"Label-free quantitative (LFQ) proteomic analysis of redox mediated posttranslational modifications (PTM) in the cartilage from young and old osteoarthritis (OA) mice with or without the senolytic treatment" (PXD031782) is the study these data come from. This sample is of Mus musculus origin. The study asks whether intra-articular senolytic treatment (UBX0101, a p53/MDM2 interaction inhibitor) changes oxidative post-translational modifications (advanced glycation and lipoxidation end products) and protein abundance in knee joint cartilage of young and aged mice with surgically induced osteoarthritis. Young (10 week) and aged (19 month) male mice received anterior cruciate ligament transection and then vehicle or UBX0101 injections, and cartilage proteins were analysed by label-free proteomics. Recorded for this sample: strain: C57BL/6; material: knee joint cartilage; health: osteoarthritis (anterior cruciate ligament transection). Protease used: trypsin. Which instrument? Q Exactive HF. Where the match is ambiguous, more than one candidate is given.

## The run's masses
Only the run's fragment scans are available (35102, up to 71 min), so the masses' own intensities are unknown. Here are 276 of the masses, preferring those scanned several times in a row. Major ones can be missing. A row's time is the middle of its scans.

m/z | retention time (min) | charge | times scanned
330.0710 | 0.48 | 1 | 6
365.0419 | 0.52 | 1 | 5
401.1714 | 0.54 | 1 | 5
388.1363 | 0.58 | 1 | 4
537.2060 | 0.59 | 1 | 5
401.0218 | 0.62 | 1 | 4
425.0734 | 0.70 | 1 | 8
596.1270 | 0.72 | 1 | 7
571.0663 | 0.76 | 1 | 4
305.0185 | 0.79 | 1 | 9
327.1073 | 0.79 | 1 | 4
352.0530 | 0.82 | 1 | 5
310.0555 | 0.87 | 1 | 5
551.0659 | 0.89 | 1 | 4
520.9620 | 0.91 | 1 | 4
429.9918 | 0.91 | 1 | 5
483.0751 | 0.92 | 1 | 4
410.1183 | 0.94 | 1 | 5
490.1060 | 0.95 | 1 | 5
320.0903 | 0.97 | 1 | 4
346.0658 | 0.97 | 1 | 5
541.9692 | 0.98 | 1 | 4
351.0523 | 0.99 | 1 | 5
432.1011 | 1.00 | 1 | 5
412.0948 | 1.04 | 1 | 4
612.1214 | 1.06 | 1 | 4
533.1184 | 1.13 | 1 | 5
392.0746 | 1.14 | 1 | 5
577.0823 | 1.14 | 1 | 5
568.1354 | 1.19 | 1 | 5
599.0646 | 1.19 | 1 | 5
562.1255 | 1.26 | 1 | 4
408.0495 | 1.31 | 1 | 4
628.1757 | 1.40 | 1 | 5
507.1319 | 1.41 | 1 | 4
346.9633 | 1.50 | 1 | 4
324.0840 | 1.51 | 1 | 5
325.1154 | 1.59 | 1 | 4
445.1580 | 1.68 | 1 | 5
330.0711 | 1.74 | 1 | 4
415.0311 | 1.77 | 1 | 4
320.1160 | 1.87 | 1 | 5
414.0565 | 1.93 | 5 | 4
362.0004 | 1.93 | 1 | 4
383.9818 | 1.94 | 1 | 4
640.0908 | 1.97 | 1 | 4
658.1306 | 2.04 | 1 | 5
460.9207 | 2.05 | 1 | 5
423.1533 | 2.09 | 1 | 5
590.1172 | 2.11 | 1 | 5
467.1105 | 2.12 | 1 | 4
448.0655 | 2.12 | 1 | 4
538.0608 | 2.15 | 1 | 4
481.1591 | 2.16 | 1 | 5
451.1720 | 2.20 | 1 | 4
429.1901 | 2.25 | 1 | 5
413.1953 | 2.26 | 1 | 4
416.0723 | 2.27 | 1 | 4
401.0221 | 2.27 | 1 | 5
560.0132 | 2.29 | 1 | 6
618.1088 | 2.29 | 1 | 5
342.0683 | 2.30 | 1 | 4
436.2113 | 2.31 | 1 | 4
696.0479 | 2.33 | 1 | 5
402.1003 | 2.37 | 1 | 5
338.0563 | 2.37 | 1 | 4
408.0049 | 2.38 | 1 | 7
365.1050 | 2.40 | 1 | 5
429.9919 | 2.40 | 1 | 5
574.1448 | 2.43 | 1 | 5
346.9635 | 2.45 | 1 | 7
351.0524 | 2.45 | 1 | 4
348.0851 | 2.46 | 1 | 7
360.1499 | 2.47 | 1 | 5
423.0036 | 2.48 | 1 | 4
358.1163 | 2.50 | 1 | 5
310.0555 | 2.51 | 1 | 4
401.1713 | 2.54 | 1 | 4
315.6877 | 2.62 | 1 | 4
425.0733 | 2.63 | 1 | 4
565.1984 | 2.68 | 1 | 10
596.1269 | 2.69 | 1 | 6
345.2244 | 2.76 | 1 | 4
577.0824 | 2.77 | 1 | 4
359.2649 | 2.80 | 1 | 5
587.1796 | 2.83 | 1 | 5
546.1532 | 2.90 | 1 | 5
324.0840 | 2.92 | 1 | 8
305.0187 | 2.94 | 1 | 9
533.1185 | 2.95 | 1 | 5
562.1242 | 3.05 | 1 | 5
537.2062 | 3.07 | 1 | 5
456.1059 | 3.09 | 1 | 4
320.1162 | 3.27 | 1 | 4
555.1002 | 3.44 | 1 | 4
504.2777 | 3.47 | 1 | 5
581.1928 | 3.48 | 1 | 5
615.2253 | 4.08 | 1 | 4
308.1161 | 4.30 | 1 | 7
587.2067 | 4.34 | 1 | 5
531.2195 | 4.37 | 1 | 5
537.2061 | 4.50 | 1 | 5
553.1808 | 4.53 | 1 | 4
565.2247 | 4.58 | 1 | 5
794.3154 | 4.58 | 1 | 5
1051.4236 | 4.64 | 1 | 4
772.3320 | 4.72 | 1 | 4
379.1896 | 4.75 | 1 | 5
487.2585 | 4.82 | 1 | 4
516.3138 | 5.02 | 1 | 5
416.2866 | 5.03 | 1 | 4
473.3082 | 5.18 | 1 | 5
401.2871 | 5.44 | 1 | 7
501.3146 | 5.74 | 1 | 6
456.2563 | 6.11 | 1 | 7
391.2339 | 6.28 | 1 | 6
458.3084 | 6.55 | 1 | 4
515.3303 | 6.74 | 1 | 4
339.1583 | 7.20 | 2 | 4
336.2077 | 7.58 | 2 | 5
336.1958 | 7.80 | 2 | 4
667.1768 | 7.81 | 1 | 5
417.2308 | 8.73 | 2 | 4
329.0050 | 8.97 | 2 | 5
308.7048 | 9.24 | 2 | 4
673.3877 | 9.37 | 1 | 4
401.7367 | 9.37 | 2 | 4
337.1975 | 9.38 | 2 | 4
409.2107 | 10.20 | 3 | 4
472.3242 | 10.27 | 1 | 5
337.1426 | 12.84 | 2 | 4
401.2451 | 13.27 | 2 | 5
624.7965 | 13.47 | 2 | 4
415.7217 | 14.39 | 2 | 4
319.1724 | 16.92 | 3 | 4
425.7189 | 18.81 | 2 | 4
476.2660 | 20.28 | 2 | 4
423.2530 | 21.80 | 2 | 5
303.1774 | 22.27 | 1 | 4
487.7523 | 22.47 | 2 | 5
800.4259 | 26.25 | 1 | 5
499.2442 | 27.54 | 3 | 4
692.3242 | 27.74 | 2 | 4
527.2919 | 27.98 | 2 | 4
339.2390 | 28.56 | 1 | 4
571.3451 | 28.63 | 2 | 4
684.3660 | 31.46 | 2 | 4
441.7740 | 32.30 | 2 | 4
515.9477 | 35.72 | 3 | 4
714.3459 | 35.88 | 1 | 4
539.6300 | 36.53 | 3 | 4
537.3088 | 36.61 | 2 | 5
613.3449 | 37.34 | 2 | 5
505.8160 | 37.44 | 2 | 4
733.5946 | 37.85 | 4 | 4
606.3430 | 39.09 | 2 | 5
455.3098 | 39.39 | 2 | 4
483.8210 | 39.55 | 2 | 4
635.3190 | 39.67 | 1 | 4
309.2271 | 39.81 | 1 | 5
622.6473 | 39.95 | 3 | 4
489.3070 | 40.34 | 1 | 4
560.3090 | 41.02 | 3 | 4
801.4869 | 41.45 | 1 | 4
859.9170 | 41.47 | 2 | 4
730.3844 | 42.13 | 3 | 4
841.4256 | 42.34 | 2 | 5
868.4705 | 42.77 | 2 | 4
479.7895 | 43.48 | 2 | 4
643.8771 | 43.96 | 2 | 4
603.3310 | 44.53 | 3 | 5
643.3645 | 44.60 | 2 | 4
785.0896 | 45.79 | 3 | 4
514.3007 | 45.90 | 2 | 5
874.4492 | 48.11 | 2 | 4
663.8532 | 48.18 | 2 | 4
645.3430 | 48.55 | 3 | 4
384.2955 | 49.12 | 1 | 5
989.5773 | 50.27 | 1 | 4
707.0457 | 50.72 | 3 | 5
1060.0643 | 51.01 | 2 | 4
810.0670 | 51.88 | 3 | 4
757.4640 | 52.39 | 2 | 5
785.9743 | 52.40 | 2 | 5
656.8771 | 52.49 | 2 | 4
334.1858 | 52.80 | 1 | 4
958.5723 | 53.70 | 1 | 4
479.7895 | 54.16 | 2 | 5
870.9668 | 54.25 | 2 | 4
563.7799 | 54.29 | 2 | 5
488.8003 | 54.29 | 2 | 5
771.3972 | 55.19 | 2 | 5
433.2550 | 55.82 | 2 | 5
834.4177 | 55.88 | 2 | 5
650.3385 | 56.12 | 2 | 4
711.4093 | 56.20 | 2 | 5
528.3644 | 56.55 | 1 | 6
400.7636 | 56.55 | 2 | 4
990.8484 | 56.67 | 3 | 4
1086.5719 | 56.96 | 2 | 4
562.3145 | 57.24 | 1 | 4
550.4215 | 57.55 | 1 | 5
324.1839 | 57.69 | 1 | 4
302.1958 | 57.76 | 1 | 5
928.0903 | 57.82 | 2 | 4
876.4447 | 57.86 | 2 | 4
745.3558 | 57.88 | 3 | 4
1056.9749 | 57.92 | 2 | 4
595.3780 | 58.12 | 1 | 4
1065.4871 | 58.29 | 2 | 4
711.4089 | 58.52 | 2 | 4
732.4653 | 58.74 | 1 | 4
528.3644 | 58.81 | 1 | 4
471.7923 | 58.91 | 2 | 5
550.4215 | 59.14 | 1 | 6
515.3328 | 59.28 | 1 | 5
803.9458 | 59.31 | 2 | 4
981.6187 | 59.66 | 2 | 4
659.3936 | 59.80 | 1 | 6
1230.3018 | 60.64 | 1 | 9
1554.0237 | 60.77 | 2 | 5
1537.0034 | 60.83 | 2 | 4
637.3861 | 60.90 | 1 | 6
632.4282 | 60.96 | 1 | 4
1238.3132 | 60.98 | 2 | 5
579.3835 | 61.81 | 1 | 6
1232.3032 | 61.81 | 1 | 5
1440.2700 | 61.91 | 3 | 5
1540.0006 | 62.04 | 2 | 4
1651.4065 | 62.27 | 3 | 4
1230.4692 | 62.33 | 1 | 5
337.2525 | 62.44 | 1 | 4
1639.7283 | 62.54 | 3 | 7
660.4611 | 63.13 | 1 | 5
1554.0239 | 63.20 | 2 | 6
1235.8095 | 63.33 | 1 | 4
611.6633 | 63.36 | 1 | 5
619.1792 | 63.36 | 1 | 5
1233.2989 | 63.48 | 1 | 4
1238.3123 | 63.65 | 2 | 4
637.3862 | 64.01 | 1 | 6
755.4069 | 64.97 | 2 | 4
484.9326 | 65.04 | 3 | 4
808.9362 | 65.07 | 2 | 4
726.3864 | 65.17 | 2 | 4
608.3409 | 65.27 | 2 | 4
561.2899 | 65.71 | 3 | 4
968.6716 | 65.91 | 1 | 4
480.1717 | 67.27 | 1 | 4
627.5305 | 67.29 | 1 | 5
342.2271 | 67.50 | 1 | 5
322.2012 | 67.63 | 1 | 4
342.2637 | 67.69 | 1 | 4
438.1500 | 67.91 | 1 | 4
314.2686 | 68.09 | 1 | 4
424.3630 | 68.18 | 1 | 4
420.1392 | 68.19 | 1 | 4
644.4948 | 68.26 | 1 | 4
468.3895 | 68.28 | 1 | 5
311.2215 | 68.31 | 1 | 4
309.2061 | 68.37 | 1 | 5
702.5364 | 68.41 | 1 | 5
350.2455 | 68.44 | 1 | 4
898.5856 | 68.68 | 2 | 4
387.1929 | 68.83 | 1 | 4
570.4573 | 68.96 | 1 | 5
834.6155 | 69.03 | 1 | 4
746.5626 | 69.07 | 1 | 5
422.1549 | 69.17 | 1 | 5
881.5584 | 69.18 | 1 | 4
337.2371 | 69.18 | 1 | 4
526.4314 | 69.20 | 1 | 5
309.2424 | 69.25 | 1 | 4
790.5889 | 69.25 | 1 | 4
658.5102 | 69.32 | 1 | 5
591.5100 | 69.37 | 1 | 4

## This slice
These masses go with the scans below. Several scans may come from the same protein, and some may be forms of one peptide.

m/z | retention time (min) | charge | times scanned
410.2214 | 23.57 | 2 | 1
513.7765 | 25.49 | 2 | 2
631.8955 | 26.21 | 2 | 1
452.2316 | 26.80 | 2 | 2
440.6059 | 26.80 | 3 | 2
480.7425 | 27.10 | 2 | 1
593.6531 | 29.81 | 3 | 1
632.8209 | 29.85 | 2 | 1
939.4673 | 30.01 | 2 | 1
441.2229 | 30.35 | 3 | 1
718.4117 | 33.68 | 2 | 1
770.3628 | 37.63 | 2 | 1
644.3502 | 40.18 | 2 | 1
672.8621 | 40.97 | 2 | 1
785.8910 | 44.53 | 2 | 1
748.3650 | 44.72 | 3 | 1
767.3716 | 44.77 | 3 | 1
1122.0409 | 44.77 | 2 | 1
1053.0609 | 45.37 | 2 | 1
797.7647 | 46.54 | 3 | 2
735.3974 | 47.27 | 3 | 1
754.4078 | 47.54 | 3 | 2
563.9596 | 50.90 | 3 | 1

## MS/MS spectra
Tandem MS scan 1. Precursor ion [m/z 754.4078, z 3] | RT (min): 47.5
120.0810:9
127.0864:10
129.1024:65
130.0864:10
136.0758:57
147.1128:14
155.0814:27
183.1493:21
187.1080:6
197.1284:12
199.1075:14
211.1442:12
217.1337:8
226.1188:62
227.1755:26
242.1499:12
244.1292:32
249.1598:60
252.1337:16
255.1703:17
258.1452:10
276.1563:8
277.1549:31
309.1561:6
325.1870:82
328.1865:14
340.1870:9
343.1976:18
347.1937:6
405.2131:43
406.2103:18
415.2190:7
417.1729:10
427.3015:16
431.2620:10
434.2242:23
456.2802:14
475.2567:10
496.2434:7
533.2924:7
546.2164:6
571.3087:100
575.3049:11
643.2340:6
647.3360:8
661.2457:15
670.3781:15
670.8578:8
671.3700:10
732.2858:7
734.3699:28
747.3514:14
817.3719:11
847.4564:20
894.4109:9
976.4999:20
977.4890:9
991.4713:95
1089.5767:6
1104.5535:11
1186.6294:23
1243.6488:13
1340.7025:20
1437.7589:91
Annotation: 147.1128 (y1), 276.1563 (y2), 347.1937 (y3), 434.2242 (y4), 533.2924 (y5), 647.3360 (y6), 734.3699 (y7), 847.4564 (y8), 976.4999 (y9), 1089.5767 (y10), 1186.6294 (y11), 1243.6488 (y12), 1340.7025 (y13), 670.8578 (y13++), 1437.7589 (y14), 244.1292 (b2), 343.1976 (b3), 456.2802 (b4), 571.3087 (b5), 670.3781 (b6), 130.0864 (y1-NH3), 258.1452 (y2-H2O), 415.2190 (y8-H2O++), 226.1188 (b2-H2O), 325.1870 (b3-H2O), 129.1024 (a1), 127.0864 (PG-CO internal), 155.0814 (PG internal), 183.1493 (PI-CO internal), 187.1080 (SV internal), 197.1284 (VP internal), 211.1442 (PI internal), 252.1337 (PGP internal), 309.1561 (GPPG internal), 328.1865 (VLD internal), 340.1870 (PIE internal), 406.2103 (PGPPG internal)
Proposed peptides:
  (cam)-VSVLDVPGPPGPIEISNVSAEK 75%

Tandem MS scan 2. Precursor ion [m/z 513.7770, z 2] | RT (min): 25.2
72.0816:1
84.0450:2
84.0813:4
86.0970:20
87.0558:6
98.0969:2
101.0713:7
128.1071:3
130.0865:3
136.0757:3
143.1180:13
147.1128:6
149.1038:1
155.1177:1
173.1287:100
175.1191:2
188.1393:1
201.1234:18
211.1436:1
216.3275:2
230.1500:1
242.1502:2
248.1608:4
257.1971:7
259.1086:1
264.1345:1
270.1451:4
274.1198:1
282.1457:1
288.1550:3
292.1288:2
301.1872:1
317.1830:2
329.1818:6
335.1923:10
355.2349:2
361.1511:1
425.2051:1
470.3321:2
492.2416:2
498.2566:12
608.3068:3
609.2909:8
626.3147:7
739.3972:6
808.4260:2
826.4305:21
Annotation: 147.1128 (y1), 248.1608 (y2), 335.1923 (y3), 498.2566 (y4), 626.3147 (y5), 739.3972 (y6), 826.4305 (y7), 201.1234 (b2), 288.1550 (b3), 130.0865 (y1-NH3), 230.1500 (y2-H2O), 317.1830 (y3-H2O), 608.3068 (y5-H2O), 609.2909 (y5-NH3), 808.4260 (y7-H2O), 270.1451 (b3-H2O), 173.1287 (a2), 242.1502 (LQ internal), 264.1345 (QY-CO internal), 292.1288 (QY internal), 329.1818 (SLQ internal), 492.2416 (SLQY internal), 84.0450 (Imm-Q-NH3), 84.0813 (Imm-K-NH3), 86.0970 (Imm-L/I), 101.0713 (Imm-Q), 136.0757 (Imm-Y)
Proposed peptides:
  SLSLQYSTK 99%

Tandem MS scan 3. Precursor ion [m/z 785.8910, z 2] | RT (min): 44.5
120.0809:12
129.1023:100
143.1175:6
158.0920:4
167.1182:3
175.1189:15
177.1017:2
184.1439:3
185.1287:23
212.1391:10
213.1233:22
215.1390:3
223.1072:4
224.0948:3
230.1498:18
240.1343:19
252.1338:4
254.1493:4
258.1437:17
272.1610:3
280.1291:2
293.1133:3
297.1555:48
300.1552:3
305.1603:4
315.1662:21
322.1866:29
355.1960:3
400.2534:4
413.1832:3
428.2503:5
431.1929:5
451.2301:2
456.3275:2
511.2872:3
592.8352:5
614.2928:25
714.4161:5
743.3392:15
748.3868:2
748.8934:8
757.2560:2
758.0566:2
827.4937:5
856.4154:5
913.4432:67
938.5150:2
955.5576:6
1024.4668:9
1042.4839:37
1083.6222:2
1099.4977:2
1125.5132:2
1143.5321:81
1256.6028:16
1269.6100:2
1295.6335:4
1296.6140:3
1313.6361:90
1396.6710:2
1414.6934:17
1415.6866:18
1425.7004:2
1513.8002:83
Annotation: 175.1189 (y1), 322.1866 (y2), 451.2301 (y3), 614.2928 (y4), 743.3392 (y5), 856.4154 (y6), 913.4432 (y7), 1042.4839 (y8), 1143.5321 (y9), 1313.6361 (y11), 1414.6934 (y12), 258.1437 (b2), 315.1662 (b3), 428.2503 (b4), 1396.6710 (b12), 158.0920 (y1-NH3), 305.1603 (y2-NH3), 1024.4668 (y8-H2O), 1125.5132 (y9-H2O), 1295.6335 (y11-H2O), 1296.6140 (y11-NH3), 240.1343 (b2-H2O), 297.1555 (b3-H2O), 511.2872 (b5-H2O), 129.1023 (a1), 230.1498 (a2), 400.2534 (a4), 215.1390 (LT internal), 254.1493 (TGL-H2O internal), 272.1610 (TGL internal), 293.1133 (EY internal), 300.1552 (EGL internal), 120.0809 (Imm-F), 1415.6866 (y12 M+1)
Proposed peptides:
  (cam)-VTGLTEGLEYEFR 70%

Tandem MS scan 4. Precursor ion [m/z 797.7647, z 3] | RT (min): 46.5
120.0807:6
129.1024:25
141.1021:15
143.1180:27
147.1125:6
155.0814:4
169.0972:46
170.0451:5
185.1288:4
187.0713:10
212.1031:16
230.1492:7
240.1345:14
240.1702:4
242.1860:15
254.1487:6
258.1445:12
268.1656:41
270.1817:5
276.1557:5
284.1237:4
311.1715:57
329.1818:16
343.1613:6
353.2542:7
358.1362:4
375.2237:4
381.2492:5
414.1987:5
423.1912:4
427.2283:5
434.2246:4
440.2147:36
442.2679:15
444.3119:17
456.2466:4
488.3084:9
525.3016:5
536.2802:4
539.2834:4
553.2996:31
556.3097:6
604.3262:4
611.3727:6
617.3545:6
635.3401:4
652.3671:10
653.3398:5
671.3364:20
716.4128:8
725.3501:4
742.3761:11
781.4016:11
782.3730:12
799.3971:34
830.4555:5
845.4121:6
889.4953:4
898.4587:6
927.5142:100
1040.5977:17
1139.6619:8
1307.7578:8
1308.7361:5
Annotation: 147.1125 (y1), 276.1557 (y2), 375.2237 (y3), 488.3084 (y4), 617.3545 (y5), 716.4128 (y6), 830.4555 (y7), 927.5142 (y8), 1040.5977 (y9), 1139.6619 (y10), 1307.7578 (y12), 258.1445 (b2), 329.1818 (b3), 442.2679 (b4), 556.3097 (b5), 671.3364 (b6), 742.3761 (b7), 799.3971 (b8), 898.4587 (b9), 129.1024 (y1-H2O), 240.1345 (b2-H2O), 311.1715 (b3-H2O), 539.2834 (b5-NH3), 725.3501 (b7-NH3), 782.3730 (b8-NH3), 143.1180 (a1), 230.1492 (a2), 141.1021 (PA-CO internal), 169.0972 (PA internal), 185.1288 (AI internal), 187.0713 (DA internal), 212.1031 (PN internal), 268.1656 (PAV internal), 284.1237 (GEP internal), 343.1613 (IND internal), 358.1362 (NDAG internal), 381.2492 (PAVI internal), 414.1987 (AIND internal), 440.2147 (PNVE internal), 456.2466 (NVEI internal), 553.2996 (PNVEI internal), 652.3671 (PNVEIV internal)
Proposed peptides:
  (cam)-ISAINDAGVGEPAVIPNVEIVEK 70%

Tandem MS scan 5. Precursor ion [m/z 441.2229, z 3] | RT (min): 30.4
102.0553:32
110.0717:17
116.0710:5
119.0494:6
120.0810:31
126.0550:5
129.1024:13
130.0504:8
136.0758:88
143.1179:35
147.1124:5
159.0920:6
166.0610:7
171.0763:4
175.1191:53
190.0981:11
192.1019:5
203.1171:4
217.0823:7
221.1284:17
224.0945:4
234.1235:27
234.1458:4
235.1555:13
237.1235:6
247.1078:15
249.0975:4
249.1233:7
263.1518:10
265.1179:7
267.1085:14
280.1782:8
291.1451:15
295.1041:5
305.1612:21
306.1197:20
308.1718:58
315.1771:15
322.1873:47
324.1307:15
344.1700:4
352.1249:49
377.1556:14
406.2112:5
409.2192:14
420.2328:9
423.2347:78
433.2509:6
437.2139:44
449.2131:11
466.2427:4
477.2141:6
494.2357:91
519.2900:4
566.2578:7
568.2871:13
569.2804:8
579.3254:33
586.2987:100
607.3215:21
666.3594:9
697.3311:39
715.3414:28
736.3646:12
Annotation: 175.1191 (y1), 322.1873 (y2), 423.2347 (y3), 586.2987 (y4), 715.3414 (y5), 308.1718 (b2), 437.2139 (b3), 494.2357 (b4), 607.3215 (b5), 736.3646 (b6), 305.1612 (y2-NH3), 406.2112 (y3-NH3), 203.1171 (y3-H2O++), 568.2871 (y4-H2O), 697.3311 (y5-H2O), 143.1179 (a1), 280.1782 (a2), 409.2192 (a3), 466.2427 (a4), 579.3254 (a5), 221.1284 (TF-CO internal), 237.1235 (YT-CO internal), 247.1078 (YT-H2O internal), 249.0975 (HE-H2O internal), 249.1233 (TF internal), 265.1179 (YT internal), 267.1085 (HE internal), 306.1197 (HEG-H2O internal), 324.1307 (HEG internal), 102.0553 (Imm-E), 110.0717 (Imm-H), 120.0810 (Imm-F), 136.0758 (Imm-Y)
Proposed peptides:
  (cam)-LHEGIEYTFR 50%
  LH(cam)EGIEYTFR 25%
These differ only in where the modification sits.

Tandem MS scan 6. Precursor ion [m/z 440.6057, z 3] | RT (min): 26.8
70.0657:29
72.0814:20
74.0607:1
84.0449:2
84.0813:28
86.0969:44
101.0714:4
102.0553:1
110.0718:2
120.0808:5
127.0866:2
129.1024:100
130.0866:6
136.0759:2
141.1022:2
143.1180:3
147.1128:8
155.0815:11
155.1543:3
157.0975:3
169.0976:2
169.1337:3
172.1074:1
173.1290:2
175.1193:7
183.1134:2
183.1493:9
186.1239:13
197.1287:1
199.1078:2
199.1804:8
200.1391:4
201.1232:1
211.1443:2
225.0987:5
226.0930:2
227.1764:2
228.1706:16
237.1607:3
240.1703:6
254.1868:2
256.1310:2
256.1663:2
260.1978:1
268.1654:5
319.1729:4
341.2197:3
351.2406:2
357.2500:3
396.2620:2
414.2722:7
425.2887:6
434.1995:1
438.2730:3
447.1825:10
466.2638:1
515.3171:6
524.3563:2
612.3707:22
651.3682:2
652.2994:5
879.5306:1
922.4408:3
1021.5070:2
Annotation: 147.1128 (y1), 74.0607 (y1++), 260.1978 (y2), 357.2500 (y3), 414.2722 (y4), 515.3171 (y5), 612.3707 (y6), 879.5306 (y9), 157.0975 (b1), 256.1663 (b2), 130.0866 (y1-NH3), 396.2620 (y4-H2O), 129.1024 (a1), 228.1706 (a2), 127.0866 (PG-CO internal), 155.0815 (PG internal), 183.1493 (IP-CO internal), 186.1239 (GK internal), 199.1078 (PT internal), 211.1443 (IP internal), 256.1310 (PTG internal), 268.1654 (PGI internal), 466.2638 (PGIPT internal), 70.0657 (Imm-P), 72.0814 (Imm-V), 84.0813 (Imm-K-NH3), 86.0969 (Imm-L/I)
Proposed peptides:
  (cam)-VVGKPGIPTGPIK 90%

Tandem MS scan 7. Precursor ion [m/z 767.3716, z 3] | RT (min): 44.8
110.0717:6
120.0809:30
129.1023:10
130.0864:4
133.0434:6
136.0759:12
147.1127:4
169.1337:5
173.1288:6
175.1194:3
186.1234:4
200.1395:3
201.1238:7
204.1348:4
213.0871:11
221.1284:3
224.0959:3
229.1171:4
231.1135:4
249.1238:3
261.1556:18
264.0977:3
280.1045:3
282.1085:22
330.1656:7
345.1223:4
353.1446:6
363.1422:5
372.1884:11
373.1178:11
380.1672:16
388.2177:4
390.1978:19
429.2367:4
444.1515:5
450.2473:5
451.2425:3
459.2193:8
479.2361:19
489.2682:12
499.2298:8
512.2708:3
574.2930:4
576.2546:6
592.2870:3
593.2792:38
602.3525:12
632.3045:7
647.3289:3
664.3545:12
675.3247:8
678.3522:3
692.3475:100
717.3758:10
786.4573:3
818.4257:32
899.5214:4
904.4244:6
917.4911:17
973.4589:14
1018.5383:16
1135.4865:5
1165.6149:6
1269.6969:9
Annotation: 147.1127 (y1), 204.1348 (y2), 261.1556 (y3), 390.1978 (y4), 489.2682 (y5), 602.3525 (y6), 717.3758 (y7), 818.4257 (y8), 917.4911 (y9), 1018.5383 (y10), 1165.6149 (y11), 380.1672 (b3), 479.2361 (b4), 593.2792 (b5), 692.3475 (b6), 904.4244 (b8), 1135.4865 (b10), 129.1023 (y1-H2O), 130.0864 (y1-NH3), 186.1234 (y2-H2O), 372.1884 (y4-H2O), 450.2473 (y9-H2O++), 363.1422 (b3-NH3), 231.1135 (b4-H2O++), 576.2546 (b5-NH3), 675.3247 (b6-NH3), 451.2425 (a4), 664.3545 (a6), 173.1288 (TV-CO internal), 201.1238 (TV internal), 213.0871 (PD internal), 221.1284 (FT-CO internal), 229.1171 (DL internal), 249.1238 (FT internal), 330.1656 (TDL internal), 373.1178 (PDC(cam) internal), 429.2367 (VTDL internal), 444.1515 (PDC(cam)A internal), 110.0717 (Imm-H), 120.0809 (Imm-F), 133.0434 (Imm-C(cam))
Proposed peptides:
  (cam)-ANHVNVPDC(cam)AFTVTDLVEGGK 70%

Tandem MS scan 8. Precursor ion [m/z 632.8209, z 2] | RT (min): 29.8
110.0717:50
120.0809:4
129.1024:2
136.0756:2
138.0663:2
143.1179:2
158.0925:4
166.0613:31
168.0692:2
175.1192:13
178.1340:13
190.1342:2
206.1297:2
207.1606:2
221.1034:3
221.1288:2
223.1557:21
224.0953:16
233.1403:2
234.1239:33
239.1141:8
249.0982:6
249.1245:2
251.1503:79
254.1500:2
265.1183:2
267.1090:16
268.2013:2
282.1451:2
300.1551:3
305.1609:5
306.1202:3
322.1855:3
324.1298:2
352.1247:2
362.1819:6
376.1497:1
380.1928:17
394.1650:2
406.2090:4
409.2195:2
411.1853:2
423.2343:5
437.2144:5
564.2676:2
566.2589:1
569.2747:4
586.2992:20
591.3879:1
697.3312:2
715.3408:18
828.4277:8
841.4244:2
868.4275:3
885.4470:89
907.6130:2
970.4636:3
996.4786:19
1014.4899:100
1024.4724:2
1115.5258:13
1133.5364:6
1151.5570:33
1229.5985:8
Annotation: 175.1192 (y1), 322.1855 (y2), 423.2343 (y3), 586.2992 (y4), 715.3408 (y5), 828.4277 (y6), 885.4470 (y7), 1014.4899 (y8), 1151.5570 (y9), 251.1503 (b2), 380.1928 (b3), 437.2144 (b4), 158.0925 (y1-NH3), 305.1609 (y2-NH3), 406.2090 (y3-NH3), 569.2747 (y4-NH3), 697.3312 (y5-H2O), 868.4275 (y7-NH3), 996.4786 (y8-H2O), 1133.5364 (y9-H2O), 233.1403 (b2-H2O), 362.1819 (b3-H2O), 223.1557 (a2), 409.2195 (a4), 221.1288 (TF-CO internal), 239.1141 (HE-CO internal), 249.0982 (HE-H2O internal), 249.1245 (TF internal), 265.1183 (YT internal), 267.1090 (HE internal), 282.1451 (EGI-H2O internal), 300.1551 (EGI internal), 306.1202 (HEG-H2O internal), 324.1298 (HEG internal), 110.0717 (Imm-H), 120.0809 (Imm-F), 136.0756 (Imm-Y)
Proposed peptides:
  LHEGIEYTFR 99%

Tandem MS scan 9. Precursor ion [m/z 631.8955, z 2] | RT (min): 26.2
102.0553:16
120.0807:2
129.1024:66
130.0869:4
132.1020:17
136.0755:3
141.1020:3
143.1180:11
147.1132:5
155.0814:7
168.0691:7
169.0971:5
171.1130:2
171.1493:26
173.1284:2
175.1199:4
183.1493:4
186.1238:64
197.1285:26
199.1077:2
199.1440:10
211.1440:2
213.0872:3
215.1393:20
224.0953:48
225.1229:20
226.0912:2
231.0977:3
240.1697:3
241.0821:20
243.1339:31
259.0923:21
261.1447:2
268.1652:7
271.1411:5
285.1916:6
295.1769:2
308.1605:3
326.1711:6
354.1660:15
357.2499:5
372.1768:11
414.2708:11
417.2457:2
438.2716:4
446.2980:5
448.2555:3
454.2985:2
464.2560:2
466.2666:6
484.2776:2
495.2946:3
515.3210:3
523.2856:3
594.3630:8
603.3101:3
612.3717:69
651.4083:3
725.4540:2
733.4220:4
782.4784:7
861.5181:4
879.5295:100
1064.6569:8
Compared with scan 6, the neutral mass is about 57.02 Da lighter. Shared peaks include scan 6's y1, y3, y4, y5, y6 and y9. Shifted by that mass: that scan's b2 to 199.1440.
Annotation: 147.1132 (y1), 357.2499 (y3), 414.2708 (y4), 515.3210 (y5), 612.3717 (y6), 725.4540 (y7), 782.4784 (y8), 879.5295 (y9), 1064.6569 (y11), 199.1440 (b2), 129.1024 (y1-H2O), 130.0869 (y1-NH3), 594.3630 (y6-H2O), 861.5181 (y9-H2O), 171.1493 (a2), 268.1652 (PGI internal), 285.1916 (VGK internal), 466.2666 (PGIPT internal), 523.2856 (PGIPTG internal)
Proposed peptides:
  VVGKPGIPTGPIK 99%

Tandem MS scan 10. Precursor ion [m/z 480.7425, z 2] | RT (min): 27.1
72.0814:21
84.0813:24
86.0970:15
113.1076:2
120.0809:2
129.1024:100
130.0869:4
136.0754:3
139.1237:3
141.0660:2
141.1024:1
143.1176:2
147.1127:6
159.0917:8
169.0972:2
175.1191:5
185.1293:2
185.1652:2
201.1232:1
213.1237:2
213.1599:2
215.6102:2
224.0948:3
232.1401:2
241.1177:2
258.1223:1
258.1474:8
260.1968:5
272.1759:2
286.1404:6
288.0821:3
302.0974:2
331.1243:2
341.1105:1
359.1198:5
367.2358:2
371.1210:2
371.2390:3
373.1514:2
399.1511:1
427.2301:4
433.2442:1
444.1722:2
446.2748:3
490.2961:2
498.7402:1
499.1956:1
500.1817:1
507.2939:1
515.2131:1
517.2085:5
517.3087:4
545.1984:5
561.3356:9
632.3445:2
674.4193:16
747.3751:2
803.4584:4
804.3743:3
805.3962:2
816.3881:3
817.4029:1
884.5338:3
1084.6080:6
Annotation: 147.1127 (y1), 260.1968 (y2), 446.2748 (y3), 517.3087 (y4), 632.3445 (y5), 747.3751 (y6), 804.3743 (y7), 444.1722 (b4), 515.2131 (b5), 130.0869 (y1-NH3), 129.1024 (a1), 258.1223 (AW internal), 288.0821 (GDD internal), 302.0974 (DDA internal), 359.1198 (GDDA internal), 373.1514 (DAW internal), 72.0814 (Imm-V), 84.0813 (Imm-K-NH3), 86.0970 (Imm-L/I), 159.0917 (Imm-W)
Proposed peptides:
  (cam)-VGDDAWIK 75%

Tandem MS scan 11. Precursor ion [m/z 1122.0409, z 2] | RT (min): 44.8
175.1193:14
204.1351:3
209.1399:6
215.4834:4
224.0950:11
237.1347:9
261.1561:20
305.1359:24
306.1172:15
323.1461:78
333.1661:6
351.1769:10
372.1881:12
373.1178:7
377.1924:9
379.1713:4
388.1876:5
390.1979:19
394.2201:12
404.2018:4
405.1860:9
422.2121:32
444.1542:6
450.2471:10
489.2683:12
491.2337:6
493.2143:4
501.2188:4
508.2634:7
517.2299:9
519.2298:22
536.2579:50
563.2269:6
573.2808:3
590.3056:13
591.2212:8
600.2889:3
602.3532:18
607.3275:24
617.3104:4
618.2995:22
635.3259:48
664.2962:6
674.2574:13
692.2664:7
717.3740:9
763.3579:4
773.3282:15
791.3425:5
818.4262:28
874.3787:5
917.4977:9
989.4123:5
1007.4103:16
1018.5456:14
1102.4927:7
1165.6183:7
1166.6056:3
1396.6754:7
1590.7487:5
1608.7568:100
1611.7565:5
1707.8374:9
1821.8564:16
Annotation: 204.1351 (y2), 261.1561 (y3), 390.1979 (y4), 489.2683 (y5), 602.3532 (y6), 717.3740 (y7), 818.4262 (y8), 917.4977 (y9), 1018.5456 (y10), 1165.6183 (y11), 1396.6754 (y13), 1608.7568 (y15), 1707.8374 (y16), 1821.8564 (y17), 323.1461 (b3), 422.2121 (b4), 536.2579 (b5), 635.3259 (b6), 372.1881 (y4-H2O), 1590.7487 (y15-H2O), 305.1359 (b3-H2O), 306.1172 (b3-NH3), 404.2018 (b4-H2O), 405.1860 (b4-NH3), 519.2298 (b5-NH3), 617.3104 (b6-H2O), 618.2995 (b6-NH3), 989.4123 (b9-H2O), 394.2201 (a4), 508.2634 (a5), 607.3275 (a6), 209.1399 (HV-CO internal), 237.1347 (HV internal), 351.1769 (NHV internal), 373.1178 (PDC(cam) internal), 444.1542 (PDC(cam)A internal), 450.2471 (HVNV internal), 591.2212 (PDC(cam)AF internal), 692.2664 (PDC(cam)AFT internal)
Proposed peptides:
  ANHVNVPDC(cam)AFTVTDLVEGGK 99%

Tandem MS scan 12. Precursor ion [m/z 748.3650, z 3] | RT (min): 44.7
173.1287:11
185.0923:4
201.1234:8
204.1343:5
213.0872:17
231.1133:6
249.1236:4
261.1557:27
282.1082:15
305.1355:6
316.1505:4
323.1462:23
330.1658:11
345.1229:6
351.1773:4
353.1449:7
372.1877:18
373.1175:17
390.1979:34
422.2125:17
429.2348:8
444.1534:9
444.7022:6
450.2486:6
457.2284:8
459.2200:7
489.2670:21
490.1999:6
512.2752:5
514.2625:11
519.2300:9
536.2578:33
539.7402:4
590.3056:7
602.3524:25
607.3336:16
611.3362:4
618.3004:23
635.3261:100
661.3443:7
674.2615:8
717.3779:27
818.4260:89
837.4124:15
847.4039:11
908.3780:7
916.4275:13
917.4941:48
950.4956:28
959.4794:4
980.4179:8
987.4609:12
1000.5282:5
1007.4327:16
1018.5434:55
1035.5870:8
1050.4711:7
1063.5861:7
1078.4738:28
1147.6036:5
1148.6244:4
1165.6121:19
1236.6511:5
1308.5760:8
Same neutral mass as scan 11, in a different charge state and at about the same time. Shared peaks include that scan's y4, y5, y6, y7, y8, y9, y10 and y11.
Annotation: 204.1343 (y2), 261.1557 (y3), 390.1979 (y4), 489.2670 (y5), 602.3524 (y6), 717.3779 (y7), 818.4260 (y8), 917.4941 (y9), 1018.5434 (y10), 1165.6121 (y11), 1236.6511 (y12), 323.1462 (b3), 422.2125 (b4), 536.2578 (b5), 635.3261 (b6), 847.4039 (b8), 1007.4327 (b9), 1078.4738 (b10), 539.7402 (b10++), 372.1877 (y4-H2O), 450.2486 (y9-H2O++), 1000.5282 (y10-H2O), 1147.6036 (y11-H2O), 305.1355 (b3-H2O), 519.2300 (b5-NH3), 618.3004 (b6-NH3), 1308.5760 (b12-H2O), 607.3336 (a6), 173.1287 (TV-CO internal), 185.0923 (PD-CO internal), 201.1234 (TV internal), 213.0872 (PD internal), 231.1133 (FT-H2O internal), 249.1236 (FT internal), 316.1505 (VTD internal), 330.1658 (TDL internal), 351.1773 (NHV internal), 373.1175 (PDC(cam) internal), 429.2348 (VTDL internal), 444.1534 (PDC(cam)A internal), 457.2284 (DLVE internal)
Proposed peptides:
  ANHVNVPDC(cam)AFTVTDLVEGGK 99%

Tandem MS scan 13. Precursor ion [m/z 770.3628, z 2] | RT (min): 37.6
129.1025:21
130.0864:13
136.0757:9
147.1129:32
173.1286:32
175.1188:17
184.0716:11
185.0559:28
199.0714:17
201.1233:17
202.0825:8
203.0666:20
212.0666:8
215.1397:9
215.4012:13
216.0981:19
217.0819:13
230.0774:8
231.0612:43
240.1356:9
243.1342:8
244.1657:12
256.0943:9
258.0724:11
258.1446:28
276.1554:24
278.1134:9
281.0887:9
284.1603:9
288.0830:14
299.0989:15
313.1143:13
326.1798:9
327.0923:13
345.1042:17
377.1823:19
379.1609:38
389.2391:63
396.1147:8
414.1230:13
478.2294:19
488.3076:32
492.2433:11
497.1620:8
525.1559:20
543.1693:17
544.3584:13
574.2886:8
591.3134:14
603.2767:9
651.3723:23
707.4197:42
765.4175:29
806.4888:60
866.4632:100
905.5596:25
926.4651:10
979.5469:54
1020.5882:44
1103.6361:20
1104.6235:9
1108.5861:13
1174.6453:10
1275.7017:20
Annotation: 147.1129 (y1), 276.1554 (y2), 389.2391 (y3), 488.3076 (y4), 651.3723 (y5), 765.4175 (y6), 866.4632 (y7), 979.5469 (y8), 1108.5861 (y9), 231.0612 (b2), 288.0830 (b3), 345.1042 (b4), 129.1025 (y1-H2O), 130.0864 (y1-NH3), 258.1446 (y2-H2O), 327.0923 (b4-H2O), 414.1230 (b5-H2O), 543.1693 (b6-H2O), 203.0666 (a2), 184.0716 (GGS-H2O internal), 199.0714 (SE-H2O internal), 202.0825 (GGS internal), 215.1397 (IT internal), 216.0981 (TN internal), 217.0819 (SE internal), 230.0774 (DGG internal), 243.1342 (EI internal), 278.1134 (NY internal), 377.1823 (NYV internal), 379.1609 (TNY internal), 478.2294 (TNYV internal), 492.2433 (ITNY internal), 136.0757 (Imm-Y)
Proposed peptides:
  DDGGSEITNYVLEK 99%

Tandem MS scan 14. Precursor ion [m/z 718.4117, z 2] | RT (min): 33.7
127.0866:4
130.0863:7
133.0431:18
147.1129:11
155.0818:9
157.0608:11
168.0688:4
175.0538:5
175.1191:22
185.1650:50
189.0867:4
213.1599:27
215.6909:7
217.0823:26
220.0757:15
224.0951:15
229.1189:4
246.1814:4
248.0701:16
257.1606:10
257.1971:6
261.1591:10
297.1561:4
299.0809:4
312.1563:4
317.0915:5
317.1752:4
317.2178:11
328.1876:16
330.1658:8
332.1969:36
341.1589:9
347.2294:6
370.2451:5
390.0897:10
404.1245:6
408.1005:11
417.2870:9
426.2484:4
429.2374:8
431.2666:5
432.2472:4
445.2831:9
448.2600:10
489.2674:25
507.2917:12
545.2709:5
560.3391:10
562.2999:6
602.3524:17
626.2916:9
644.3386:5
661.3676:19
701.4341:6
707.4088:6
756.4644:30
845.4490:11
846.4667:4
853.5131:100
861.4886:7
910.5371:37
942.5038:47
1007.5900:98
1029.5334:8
Annotation: 147.1129 (y1), 246.1814 (y2), 347.2294 (y3), 560.3391 (y5), 756.4644 (y7), 853.5131 (y8), 910.5371 (y9), 1007.5900 (y10), 213.1599 (b2), 328.1876 (b3), 429.2374 (b4), 130.0863 (y1-NH3), 185.1650 (a2), 127.0866 (PG-CO internal), 155.0818 (PG internal), 189.0867 (DT-CO internal), 217.0823 (DT internal), 229.1189 (LD internal), 312.1563 (LDT-H2O internal), 330.1658 (LDT internal), 507.2917 (PPVNV internal), 562.2999 (PGPPVN internal)
Proposed peptides:
  VLDTPGPPVNVTVK 99%

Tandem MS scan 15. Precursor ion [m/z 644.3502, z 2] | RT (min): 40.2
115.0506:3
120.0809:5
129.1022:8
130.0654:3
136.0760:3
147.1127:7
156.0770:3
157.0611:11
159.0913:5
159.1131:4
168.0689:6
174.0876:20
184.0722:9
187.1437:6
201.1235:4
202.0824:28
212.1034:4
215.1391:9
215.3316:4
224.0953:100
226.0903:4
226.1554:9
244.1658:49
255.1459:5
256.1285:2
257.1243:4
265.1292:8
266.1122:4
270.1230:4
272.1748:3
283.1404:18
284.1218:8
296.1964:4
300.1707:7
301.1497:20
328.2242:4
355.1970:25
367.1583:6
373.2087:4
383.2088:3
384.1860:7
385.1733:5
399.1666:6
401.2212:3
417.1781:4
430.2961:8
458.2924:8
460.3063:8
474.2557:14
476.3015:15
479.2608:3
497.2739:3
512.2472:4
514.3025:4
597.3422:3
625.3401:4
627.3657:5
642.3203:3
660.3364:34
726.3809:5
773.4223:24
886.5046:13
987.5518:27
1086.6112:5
Annotation: 147.1127 (y1), 244.1658 (y2), 373.2087 (y3), 474.2557 (y4), 660.3364 (y5), 773.4223 (y6), 886.5046 (y7), 987.5518 (y8), 1086.6112 (y9), 202.0824 (b2), 301.1497 (b3), 129.1022 (y1-H2O), 226.1554 (y2-H2O), 355.1970 (y3-H2O), 642.3203 (y5-H2O), 184.0722 (b2-H2O), 283.1404 (b3-H2O), 284.1218 (b3-NH3), 384.1860 (b4-H2O), 385.1733 (b4-NH3), 497.2739 (b5-H2O), 174.0876 (a2), 187.1437 (TL-CO internal), 201.1235 (VT internal), 215.1391 (TL internal), 272.1748 (IW-CO internal), 300.1707 (IW internal), 328.2242 (TLI internal), 383.2088 (IWT-H2O internal), 399.1666 (WTE-H2O internal), 401.2212 (IWT internal), 417.1781 (WTE internal), 514.3025 (TLIW internal), 159.0913 (Imm-W)
Proposed peptides:
  NSVTLIWTEPK 99%

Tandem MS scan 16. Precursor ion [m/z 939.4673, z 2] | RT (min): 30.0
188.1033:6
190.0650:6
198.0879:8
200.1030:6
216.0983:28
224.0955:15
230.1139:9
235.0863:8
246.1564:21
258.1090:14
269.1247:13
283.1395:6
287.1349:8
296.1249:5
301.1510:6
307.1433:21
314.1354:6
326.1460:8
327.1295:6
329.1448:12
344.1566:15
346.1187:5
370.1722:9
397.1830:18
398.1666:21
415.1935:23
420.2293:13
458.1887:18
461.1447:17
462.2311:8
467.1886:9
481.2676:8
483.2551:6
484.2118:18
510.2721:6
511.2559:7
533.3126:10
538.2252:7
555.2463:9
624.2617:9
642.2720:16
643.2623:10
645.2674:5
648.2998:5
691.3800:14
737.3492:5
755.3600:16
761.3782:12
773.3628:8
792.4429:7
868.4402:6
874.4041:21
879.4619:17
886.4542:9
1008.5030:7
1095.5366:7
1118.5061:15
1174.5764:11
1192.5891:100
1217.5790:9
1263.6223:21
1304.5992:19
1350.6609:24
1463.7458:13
Annotation: 307.1433 (y2), 420.2293 (y3), 533.3126 (y4), 691.3800 (y6), 879.4619 (y8), 1008.5030 (y9), 1095.5366 (y10), 1192.5891 (y11), 1263.6223 (y12), 1350.6609 (y13), 1463.7458 (y14), 216.0983 (b2), 287.1349 (b3), 344.1566 (b4), 415.1935 (b5), 1174.5764 (y11-H2O), 198.0879 (b2-H2O), 269.1247 (b3-H2O), 326.1460 (b4-H2O), 327.1295 (b4-NH3), 397.1830 (b5-H2O), 398.1666 (b5-NH3), 510.2721 (b6-H2O), 511.2559 (b6-NH3), 188.1033 (a2), 200.1030 (AGA internal), 230.1139 (TAG internal), 296.1249 (PSE-H2O internal), 301.1510 (TAGA internal), 314.1354 (PSE internal)
Proposed peptides:
  NTAGAISAPSESTGTIIC(cam)K 99%

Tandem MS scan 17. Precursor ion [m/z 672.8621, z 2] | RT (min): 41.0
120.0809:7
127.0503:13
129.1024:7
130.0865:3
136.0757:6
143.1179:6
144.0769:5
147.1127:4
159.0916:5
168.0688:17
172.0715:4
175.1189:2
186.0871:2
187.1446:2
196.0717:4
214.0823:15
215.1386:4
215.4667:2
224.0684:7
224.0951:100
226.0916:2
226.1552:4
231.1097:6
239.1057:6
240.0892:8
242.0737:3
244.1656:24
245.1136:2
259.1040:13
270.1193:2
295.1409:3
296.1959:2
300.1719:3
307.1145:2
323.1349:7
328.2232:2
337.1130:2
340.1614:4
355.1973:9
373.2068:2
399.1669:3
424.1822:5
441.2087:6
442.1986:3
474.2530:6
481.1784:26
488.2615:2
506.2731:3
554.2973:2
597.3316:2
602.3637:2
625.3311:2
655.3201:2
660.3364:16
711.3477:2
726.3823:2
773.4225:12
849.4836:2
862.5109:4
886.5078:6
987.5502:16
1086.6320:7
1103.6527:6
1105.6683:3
Relative to scan 15, this peptide measures about 57.02 Da heavier. Shared peaks include that scan's y2, y3, y4, y5, y6, y7, y8 and y9. Shifted by that mass: scan 15's b2 to 259.1040.
Annotation: 147.1127 (y1), 244.1656 (y2), 373.2068 (y3), 474.2530 (y4), 660.3364 (y5), 773.4225 (y6), 886.5078 (y7), 987.5502 (y8), 1086.6320 (y9), 172.0715 (b1), 259.1040 (b2), 129.1024 (y1-H2O), 130.0865 (y1-NH3), 226.1552 (y2-H2O), 355.1973 (y3-H2O), 242.0737 (b2-NH3), 340.1614 (b3-H2O), 441.2087 (b4-H2O), 442.1986 (b4-NH3), 554.2973 (b5-H2O), 144.0769 (a1), 231.1097 (a2), 328.2232 (TLI internal), 159.0916 (Imm-W)
Proposed peptides:
  (cam)-NSVTLIWTEPK 85%

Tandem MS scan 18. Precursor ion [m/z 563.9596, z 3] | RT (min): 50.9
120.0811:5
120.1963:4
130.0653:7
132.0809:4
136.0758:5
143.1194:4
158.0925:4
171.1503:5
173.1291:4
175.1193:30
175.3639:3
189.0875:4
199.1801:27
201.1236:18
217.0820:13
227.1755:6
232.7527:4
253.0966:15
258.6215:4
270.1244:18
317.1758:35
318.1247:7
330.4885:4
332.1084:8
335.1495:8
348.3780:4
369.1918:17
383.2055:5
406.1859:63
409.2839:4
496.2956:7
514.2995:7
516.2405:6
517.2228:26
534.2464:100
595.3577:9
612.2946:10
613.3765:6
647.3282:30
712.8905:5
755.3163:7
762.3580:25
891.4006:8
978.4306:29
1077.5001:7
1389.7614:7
Annotation: 175.1193 (y1), 335.1495 (y2), 406.1859 (y3), 534.2464 (y4), 647.3282 (y5), 762.3580 (y6), 891.4006 (y7), 978.4306 (y8), 1077.5001 (y9), 227.1755 (b2), 514.2995 (b4), 613.3765 (b5), 158.0925 (y1-NH3), 318.1247 (y2-NH3), 517.2228 (y4-NH3), 496.2956 (b4-H2O), 595.3577 (b5-H2O), 199.1801 (a2), 173.1291 (TV-CO internal), 189.0875 (SE-CO internal), 201.1236 (TV internal), 217.0820 (SE internal), 332.1084 (SED internal)
Proposed peptides:
  LLWTVVSEDIQAC(cam)R 99%

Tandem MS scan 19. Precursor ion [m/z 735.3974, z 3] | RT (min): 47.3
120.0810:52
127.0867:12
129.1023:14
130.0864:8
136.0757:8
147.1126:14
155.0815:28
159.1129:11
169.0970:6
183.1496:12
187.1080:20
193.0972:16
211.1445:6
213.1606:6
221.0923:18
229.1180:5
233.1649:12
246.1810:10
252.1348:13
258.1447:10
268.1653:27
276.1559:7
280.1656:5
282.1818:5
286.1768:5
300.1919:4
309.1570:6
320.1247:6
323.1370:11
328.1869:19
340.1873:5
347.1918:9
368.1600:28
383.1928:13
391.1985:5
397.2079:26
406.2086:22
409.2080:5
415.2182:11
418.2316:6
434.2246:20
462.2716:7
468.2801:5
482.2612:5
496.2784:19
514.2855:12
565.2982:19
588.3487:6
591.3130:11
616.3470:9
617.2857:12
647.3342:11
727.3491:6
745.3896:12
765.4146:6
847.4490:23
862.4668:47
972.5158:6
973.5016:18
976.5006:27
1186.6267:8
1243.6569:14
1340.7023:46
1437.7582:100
Annotation: 147.1126 (y1), 276.1559 (y2), 347.1918 (y3), 434.2246 (y4), 647.3342 (y6), 847.4490 (y8), 976.5006 (y9), 1186.6267 (y11), 1243.6569 (y12), 1340.7023 (y13), 1437.7582 (y14), 187.1080 (b2), 286.1768 (b3), 514.2855 (b5), 129.1023 (y1-H2O), 130.0864 (y1-NH3), 258.1447 (y2-H2O), 415.2182 (y8-H2O++), 169.0970 (b2-H2O), 268.1653 (b3-H2O), 496.2784 (b5-H2O), 159.1129 (a2), 127.0867 (PG-CO internal), 155.0815 (PG internal), 183.1496 (PI-CO internal), 211.1445 (PI internal), 213.1606 (VL internal), 229.1180 (LD internal), 252.1348 (PGP internal), 282.1818 (SVL-H2O internal), 300.1919 (SVL internal), 309.1570 (GPPG internal), 328.1869 (VLD internal), 340.1873 (PIE internal), 397.2079 (GPIE internal), 406.2086 (PGPPG internal), 462.2716 (PPGPI internal), 591.3130 (PPGPIE internal)
Proposed peptides:
  VSVLDVPGPPGPIEISNVSAEK 99%
Further peaks fit a co-eluting peptide: GYFIQPTVFGDVK (2+, m/z 735.88): 221.0923 (b2), 246.1810 (y2), 368.1600 (b3), 418.2316 (y4), 565.2982 (y5), 765.4146 (y7), 862.4668 (y8)

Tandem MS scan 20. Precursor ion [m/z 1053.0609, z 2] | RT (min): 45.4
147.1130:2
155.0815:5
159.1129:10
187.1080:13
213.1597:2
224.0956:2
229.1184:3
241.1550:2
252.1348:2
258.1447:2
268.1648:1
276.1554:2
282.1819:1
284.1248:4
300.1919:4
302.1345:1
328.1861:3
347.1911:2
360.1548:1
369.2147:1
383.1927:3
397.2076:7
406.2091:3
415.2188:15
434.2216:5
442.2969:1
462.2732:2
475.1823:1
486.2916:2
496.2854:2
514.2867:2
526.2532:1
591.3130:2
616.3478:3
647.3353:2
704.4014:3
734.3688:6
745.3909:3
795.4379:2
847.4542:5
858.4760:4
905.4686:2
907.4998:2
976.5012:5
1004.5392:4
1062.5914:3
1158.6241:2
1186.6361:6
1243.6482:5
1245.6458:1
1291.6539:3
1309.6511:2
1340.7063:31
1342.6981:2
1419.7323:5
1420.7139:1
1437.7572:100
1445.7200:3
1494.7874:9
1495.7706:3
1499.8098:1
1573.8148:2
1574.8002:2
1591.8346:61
Compared with scan 19, the neutral mass is about 99.06 Da lighter. Recurring here: scan 19's y4, y6, y8, y9, y11, y12, y13 and y14. Moved by the same mass: that scan's b3 to 187.1080 (b2 here), b5 to 415.2188 (b4 here).
Annotation: 147.1130 (y1), 276.1554 (y2), 347.1911 (y3), 434.2216 (y4), 647.3353 (y6), 734.3688 (y7), 847.4542 (y8), 976.5012 (y9), 1186.6361 (y11), 1243.6482 (y12), 1340.7063 (y13), 1437.7572 (y14), 1494.7874 (y15), 1591.8346 (y16), 187.1080 (b2), 300.1919 (b3), 415.2188 (b4), 514.2867 (b5), 258.1447 (y2-H2O), 1573.8148 (y16-H2O), 1574.8002 (y16-NH3), 282.1819 (b3-H2O), 397.2076 (b4-H2O), 159.1129 (a2), 486.2916 (a5), 155.0815 (PG internal), 213.1597 (VL internal), 229.1184 (LD internal), 252.1348 (PGP internal), 268.1648 (GPI internal), 328.1861 (VLD internal), 406.2091 (PGPPG internal), 462.2732 (PPGPI internal), 591.3130 (PPGPIE internal)
Proposed peptides:
  SVLDVPGPPGPIEISNVSAEK 99%

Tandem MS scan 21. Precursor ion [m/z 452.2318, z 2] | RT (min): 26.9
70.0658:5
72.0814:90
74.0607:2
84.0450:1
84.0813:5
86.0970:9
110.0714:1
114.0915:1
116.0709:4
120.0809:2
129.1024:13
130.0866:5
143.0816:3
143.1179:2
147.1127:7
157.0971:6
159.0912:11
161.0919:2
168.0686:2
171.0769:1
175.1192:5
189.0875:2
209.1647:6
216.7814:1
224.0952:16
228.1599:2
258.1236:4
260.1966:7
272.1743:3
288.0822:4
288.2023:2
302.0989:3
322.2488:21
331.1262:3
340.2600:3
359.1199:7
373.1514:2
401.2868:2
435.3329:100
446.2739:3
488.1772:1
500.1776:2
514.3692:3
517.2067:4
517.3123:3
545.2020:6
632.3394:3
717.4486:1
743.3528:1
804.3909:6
Annotation: 147.1127 (y1), 260.1966 (y2), 446.2739 (y3), 517.3123 (y4), 632.3394 (y5), 804.3909 (y7), 157.0971 (b2), 130.0866 (y1-NH3), 129.1024 (a2), 258.1236 (AW internal), 288.0822 (GDD internal), 302.0989 (DDA internal), 359.1199 (GDDA internal), 373.1514 (DAW internal), 488.1772 (DDAW internal), 72.0814 (Imm-V), 84.0813 (Imm-K-NH3), 86.0970 (Imm-L/I), 159.0912 (Imm-W)
Proposed peptides:
  VGDDAWIK 99%

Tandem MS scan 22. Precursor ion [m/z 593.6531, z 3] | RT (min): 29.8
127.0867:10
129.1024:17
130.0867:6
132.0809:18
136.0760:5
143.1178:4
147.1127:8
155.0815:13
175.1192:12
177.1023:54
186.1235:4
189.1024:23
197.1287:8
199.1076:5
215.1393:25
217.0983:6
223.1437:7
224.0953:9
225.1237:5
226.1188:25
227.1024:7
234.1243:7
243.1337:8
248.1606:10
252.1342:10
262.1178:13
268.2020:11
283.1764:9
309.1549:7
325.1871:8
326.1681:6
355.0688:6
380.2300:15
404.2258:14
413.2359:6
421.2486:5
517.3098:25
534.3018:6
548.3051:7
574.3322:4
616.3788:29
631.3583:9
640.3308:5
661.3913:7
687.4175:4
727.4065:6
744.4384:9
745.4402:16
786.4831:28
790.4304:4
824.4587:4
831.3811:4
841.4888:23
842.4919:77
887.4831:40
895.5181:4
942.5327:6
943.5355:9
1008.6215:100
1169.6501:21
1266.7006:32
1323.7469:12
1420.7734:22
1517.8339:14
Annotation: none
Proposed peptides: none found

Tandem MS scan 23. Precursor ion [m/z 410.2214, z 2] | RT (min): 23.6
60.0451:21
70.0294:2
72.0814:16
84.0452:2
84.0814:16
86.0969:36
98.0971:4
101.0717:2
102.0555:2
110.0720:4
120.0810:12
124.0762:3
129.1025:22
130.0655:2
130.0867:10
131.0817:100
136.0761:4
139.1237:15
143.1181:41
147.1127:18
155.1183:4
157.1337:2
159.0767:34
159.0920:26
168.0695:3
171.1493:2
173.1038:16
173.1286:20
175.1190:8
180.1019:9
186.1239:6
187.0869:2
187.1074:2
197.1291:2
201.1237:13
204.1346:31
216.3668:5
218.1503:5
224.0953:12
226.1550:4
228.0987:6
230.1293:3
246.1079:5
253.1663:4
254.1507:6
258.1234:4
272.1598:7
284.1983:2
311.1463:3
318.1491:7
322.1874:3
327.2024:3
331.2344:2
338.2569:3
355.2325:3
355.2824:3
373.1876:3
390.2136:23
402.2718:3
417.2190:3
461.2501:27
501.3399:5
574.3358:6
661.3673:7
Annotation: 147.1127 (y1), 204.1346 (y2), 390.2136 (y3), 461.2501 (y4), 574.3358 (y5), 661.3673 (y6), 159.0767 (b2), 246.1079 (b3), 129.1025 (y1-H2O), 130.0867 (y1-NH3), 186.1239 (y2-H2O), 187.1074 (y2-NH3), 373.1876 (y3-NH3), 228.0987 (b3-H2O), 60.0451 (a1), 131.0817 (a2), 173.1286 (SL-CO internal), 201.1237 (SL internal), 230.1293 (AW-CO internal), 254.1507 (ASL-H2O internal), 258.1234 (AW internal), 272.1598 (ASL internal), 84.0814 (Imm-K-NH3), 86.0969 (Imm-L/I), 159.0920 (Imm-W)
Proposed peptides:
  SASLAWGK 99%

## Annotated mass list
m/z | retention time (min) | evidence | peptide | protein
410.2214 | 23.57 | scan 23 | SASLAWGK | Ttn
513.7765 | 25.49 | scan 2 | SLSLQYSTK | Ttn
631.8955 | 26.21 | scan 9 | VVGKPGIPTGPIK | Ttn
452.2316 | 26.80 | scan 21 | VGDDAWIK | Ttn
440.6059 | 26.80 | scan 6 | (cam)-VVGKPGIPTGPIK | Ttn
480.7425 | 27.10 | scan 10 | (cam)-VGDDAWIK (uncertain) | Ttn, if the peptide is right
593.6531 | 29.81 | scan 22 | unknown | -
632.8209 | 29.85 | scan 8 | LHEGIEYTFR | Ttn
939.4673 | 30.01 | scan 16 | NTAGAISAPSESTGTIIC(cam)K | Ttn
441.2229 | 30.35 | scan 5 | (cam)-LHEGIEYTFR (only a guess) | Ttn, if the peptide is right
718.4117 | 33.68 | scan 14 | VLDTPGPPVNVTVK | Ttn
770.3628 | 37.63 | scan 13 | DDGGSEITNYVLEK | Ttn
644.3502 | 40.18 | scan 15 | NSVTLIWTEPK | Ttn
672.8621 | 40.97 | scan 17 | (cam)-NSVTLIWTEPK | Ttn
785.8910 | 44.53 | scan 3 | (cam)-VTGLTEGLEYEFR (uncertain) | Ttn, if the peptide is right
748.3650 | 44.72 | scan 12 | ANHVNVPDC(cam)AFTVTDLVEGGK | Ttn
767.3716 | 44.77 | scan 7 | (cam)-ANHVNVPDC(cam)AFTVTDLVEGGK (uncertain) | Ttn, if the peptide is right
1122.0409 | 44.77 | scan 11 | ANHVNVPDC(cam)AFTVTDLVEGGK | Ttn
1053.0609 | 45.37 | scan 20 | SVLDVPGPPGPIEISNVSAEK | Ttn
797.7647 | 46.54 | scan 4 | (cam)-ISAINDAGVGEPAVIPNVEIVEK (uncertain) | Ttn, if the peptide is right
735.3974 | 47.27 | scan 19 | VSVLDVPGPPGPIEISNVSAEK | Ttn
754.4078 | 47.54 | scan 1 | (cam)-VSVLDVPGPPGPIEISNVSAEK (uncertain) | Ttn, if the peptide is right
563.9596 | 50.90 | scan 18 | LLWTVVSEDIQAC(cam)R | Ttn

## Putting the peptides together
- Scans 2, 6, 8, 9, 11, 12, 13, 14, 15, 16, 17, 18, 19, 20, 21 and 23: 13 peptides of Titin (Ttn, A2ASS6). These scans cover residues 21572-21585, 21724-21732, 21861-21873, 21891-21904, 21929-21938, 22077-22087, 22112-22132, 22141-22159, 22256-22277, 22306-22319, 22477-22484 and 22503-22510 of its 35213 residues. Scans 1, 3, 4, 5, 7 and 10 may belong here too.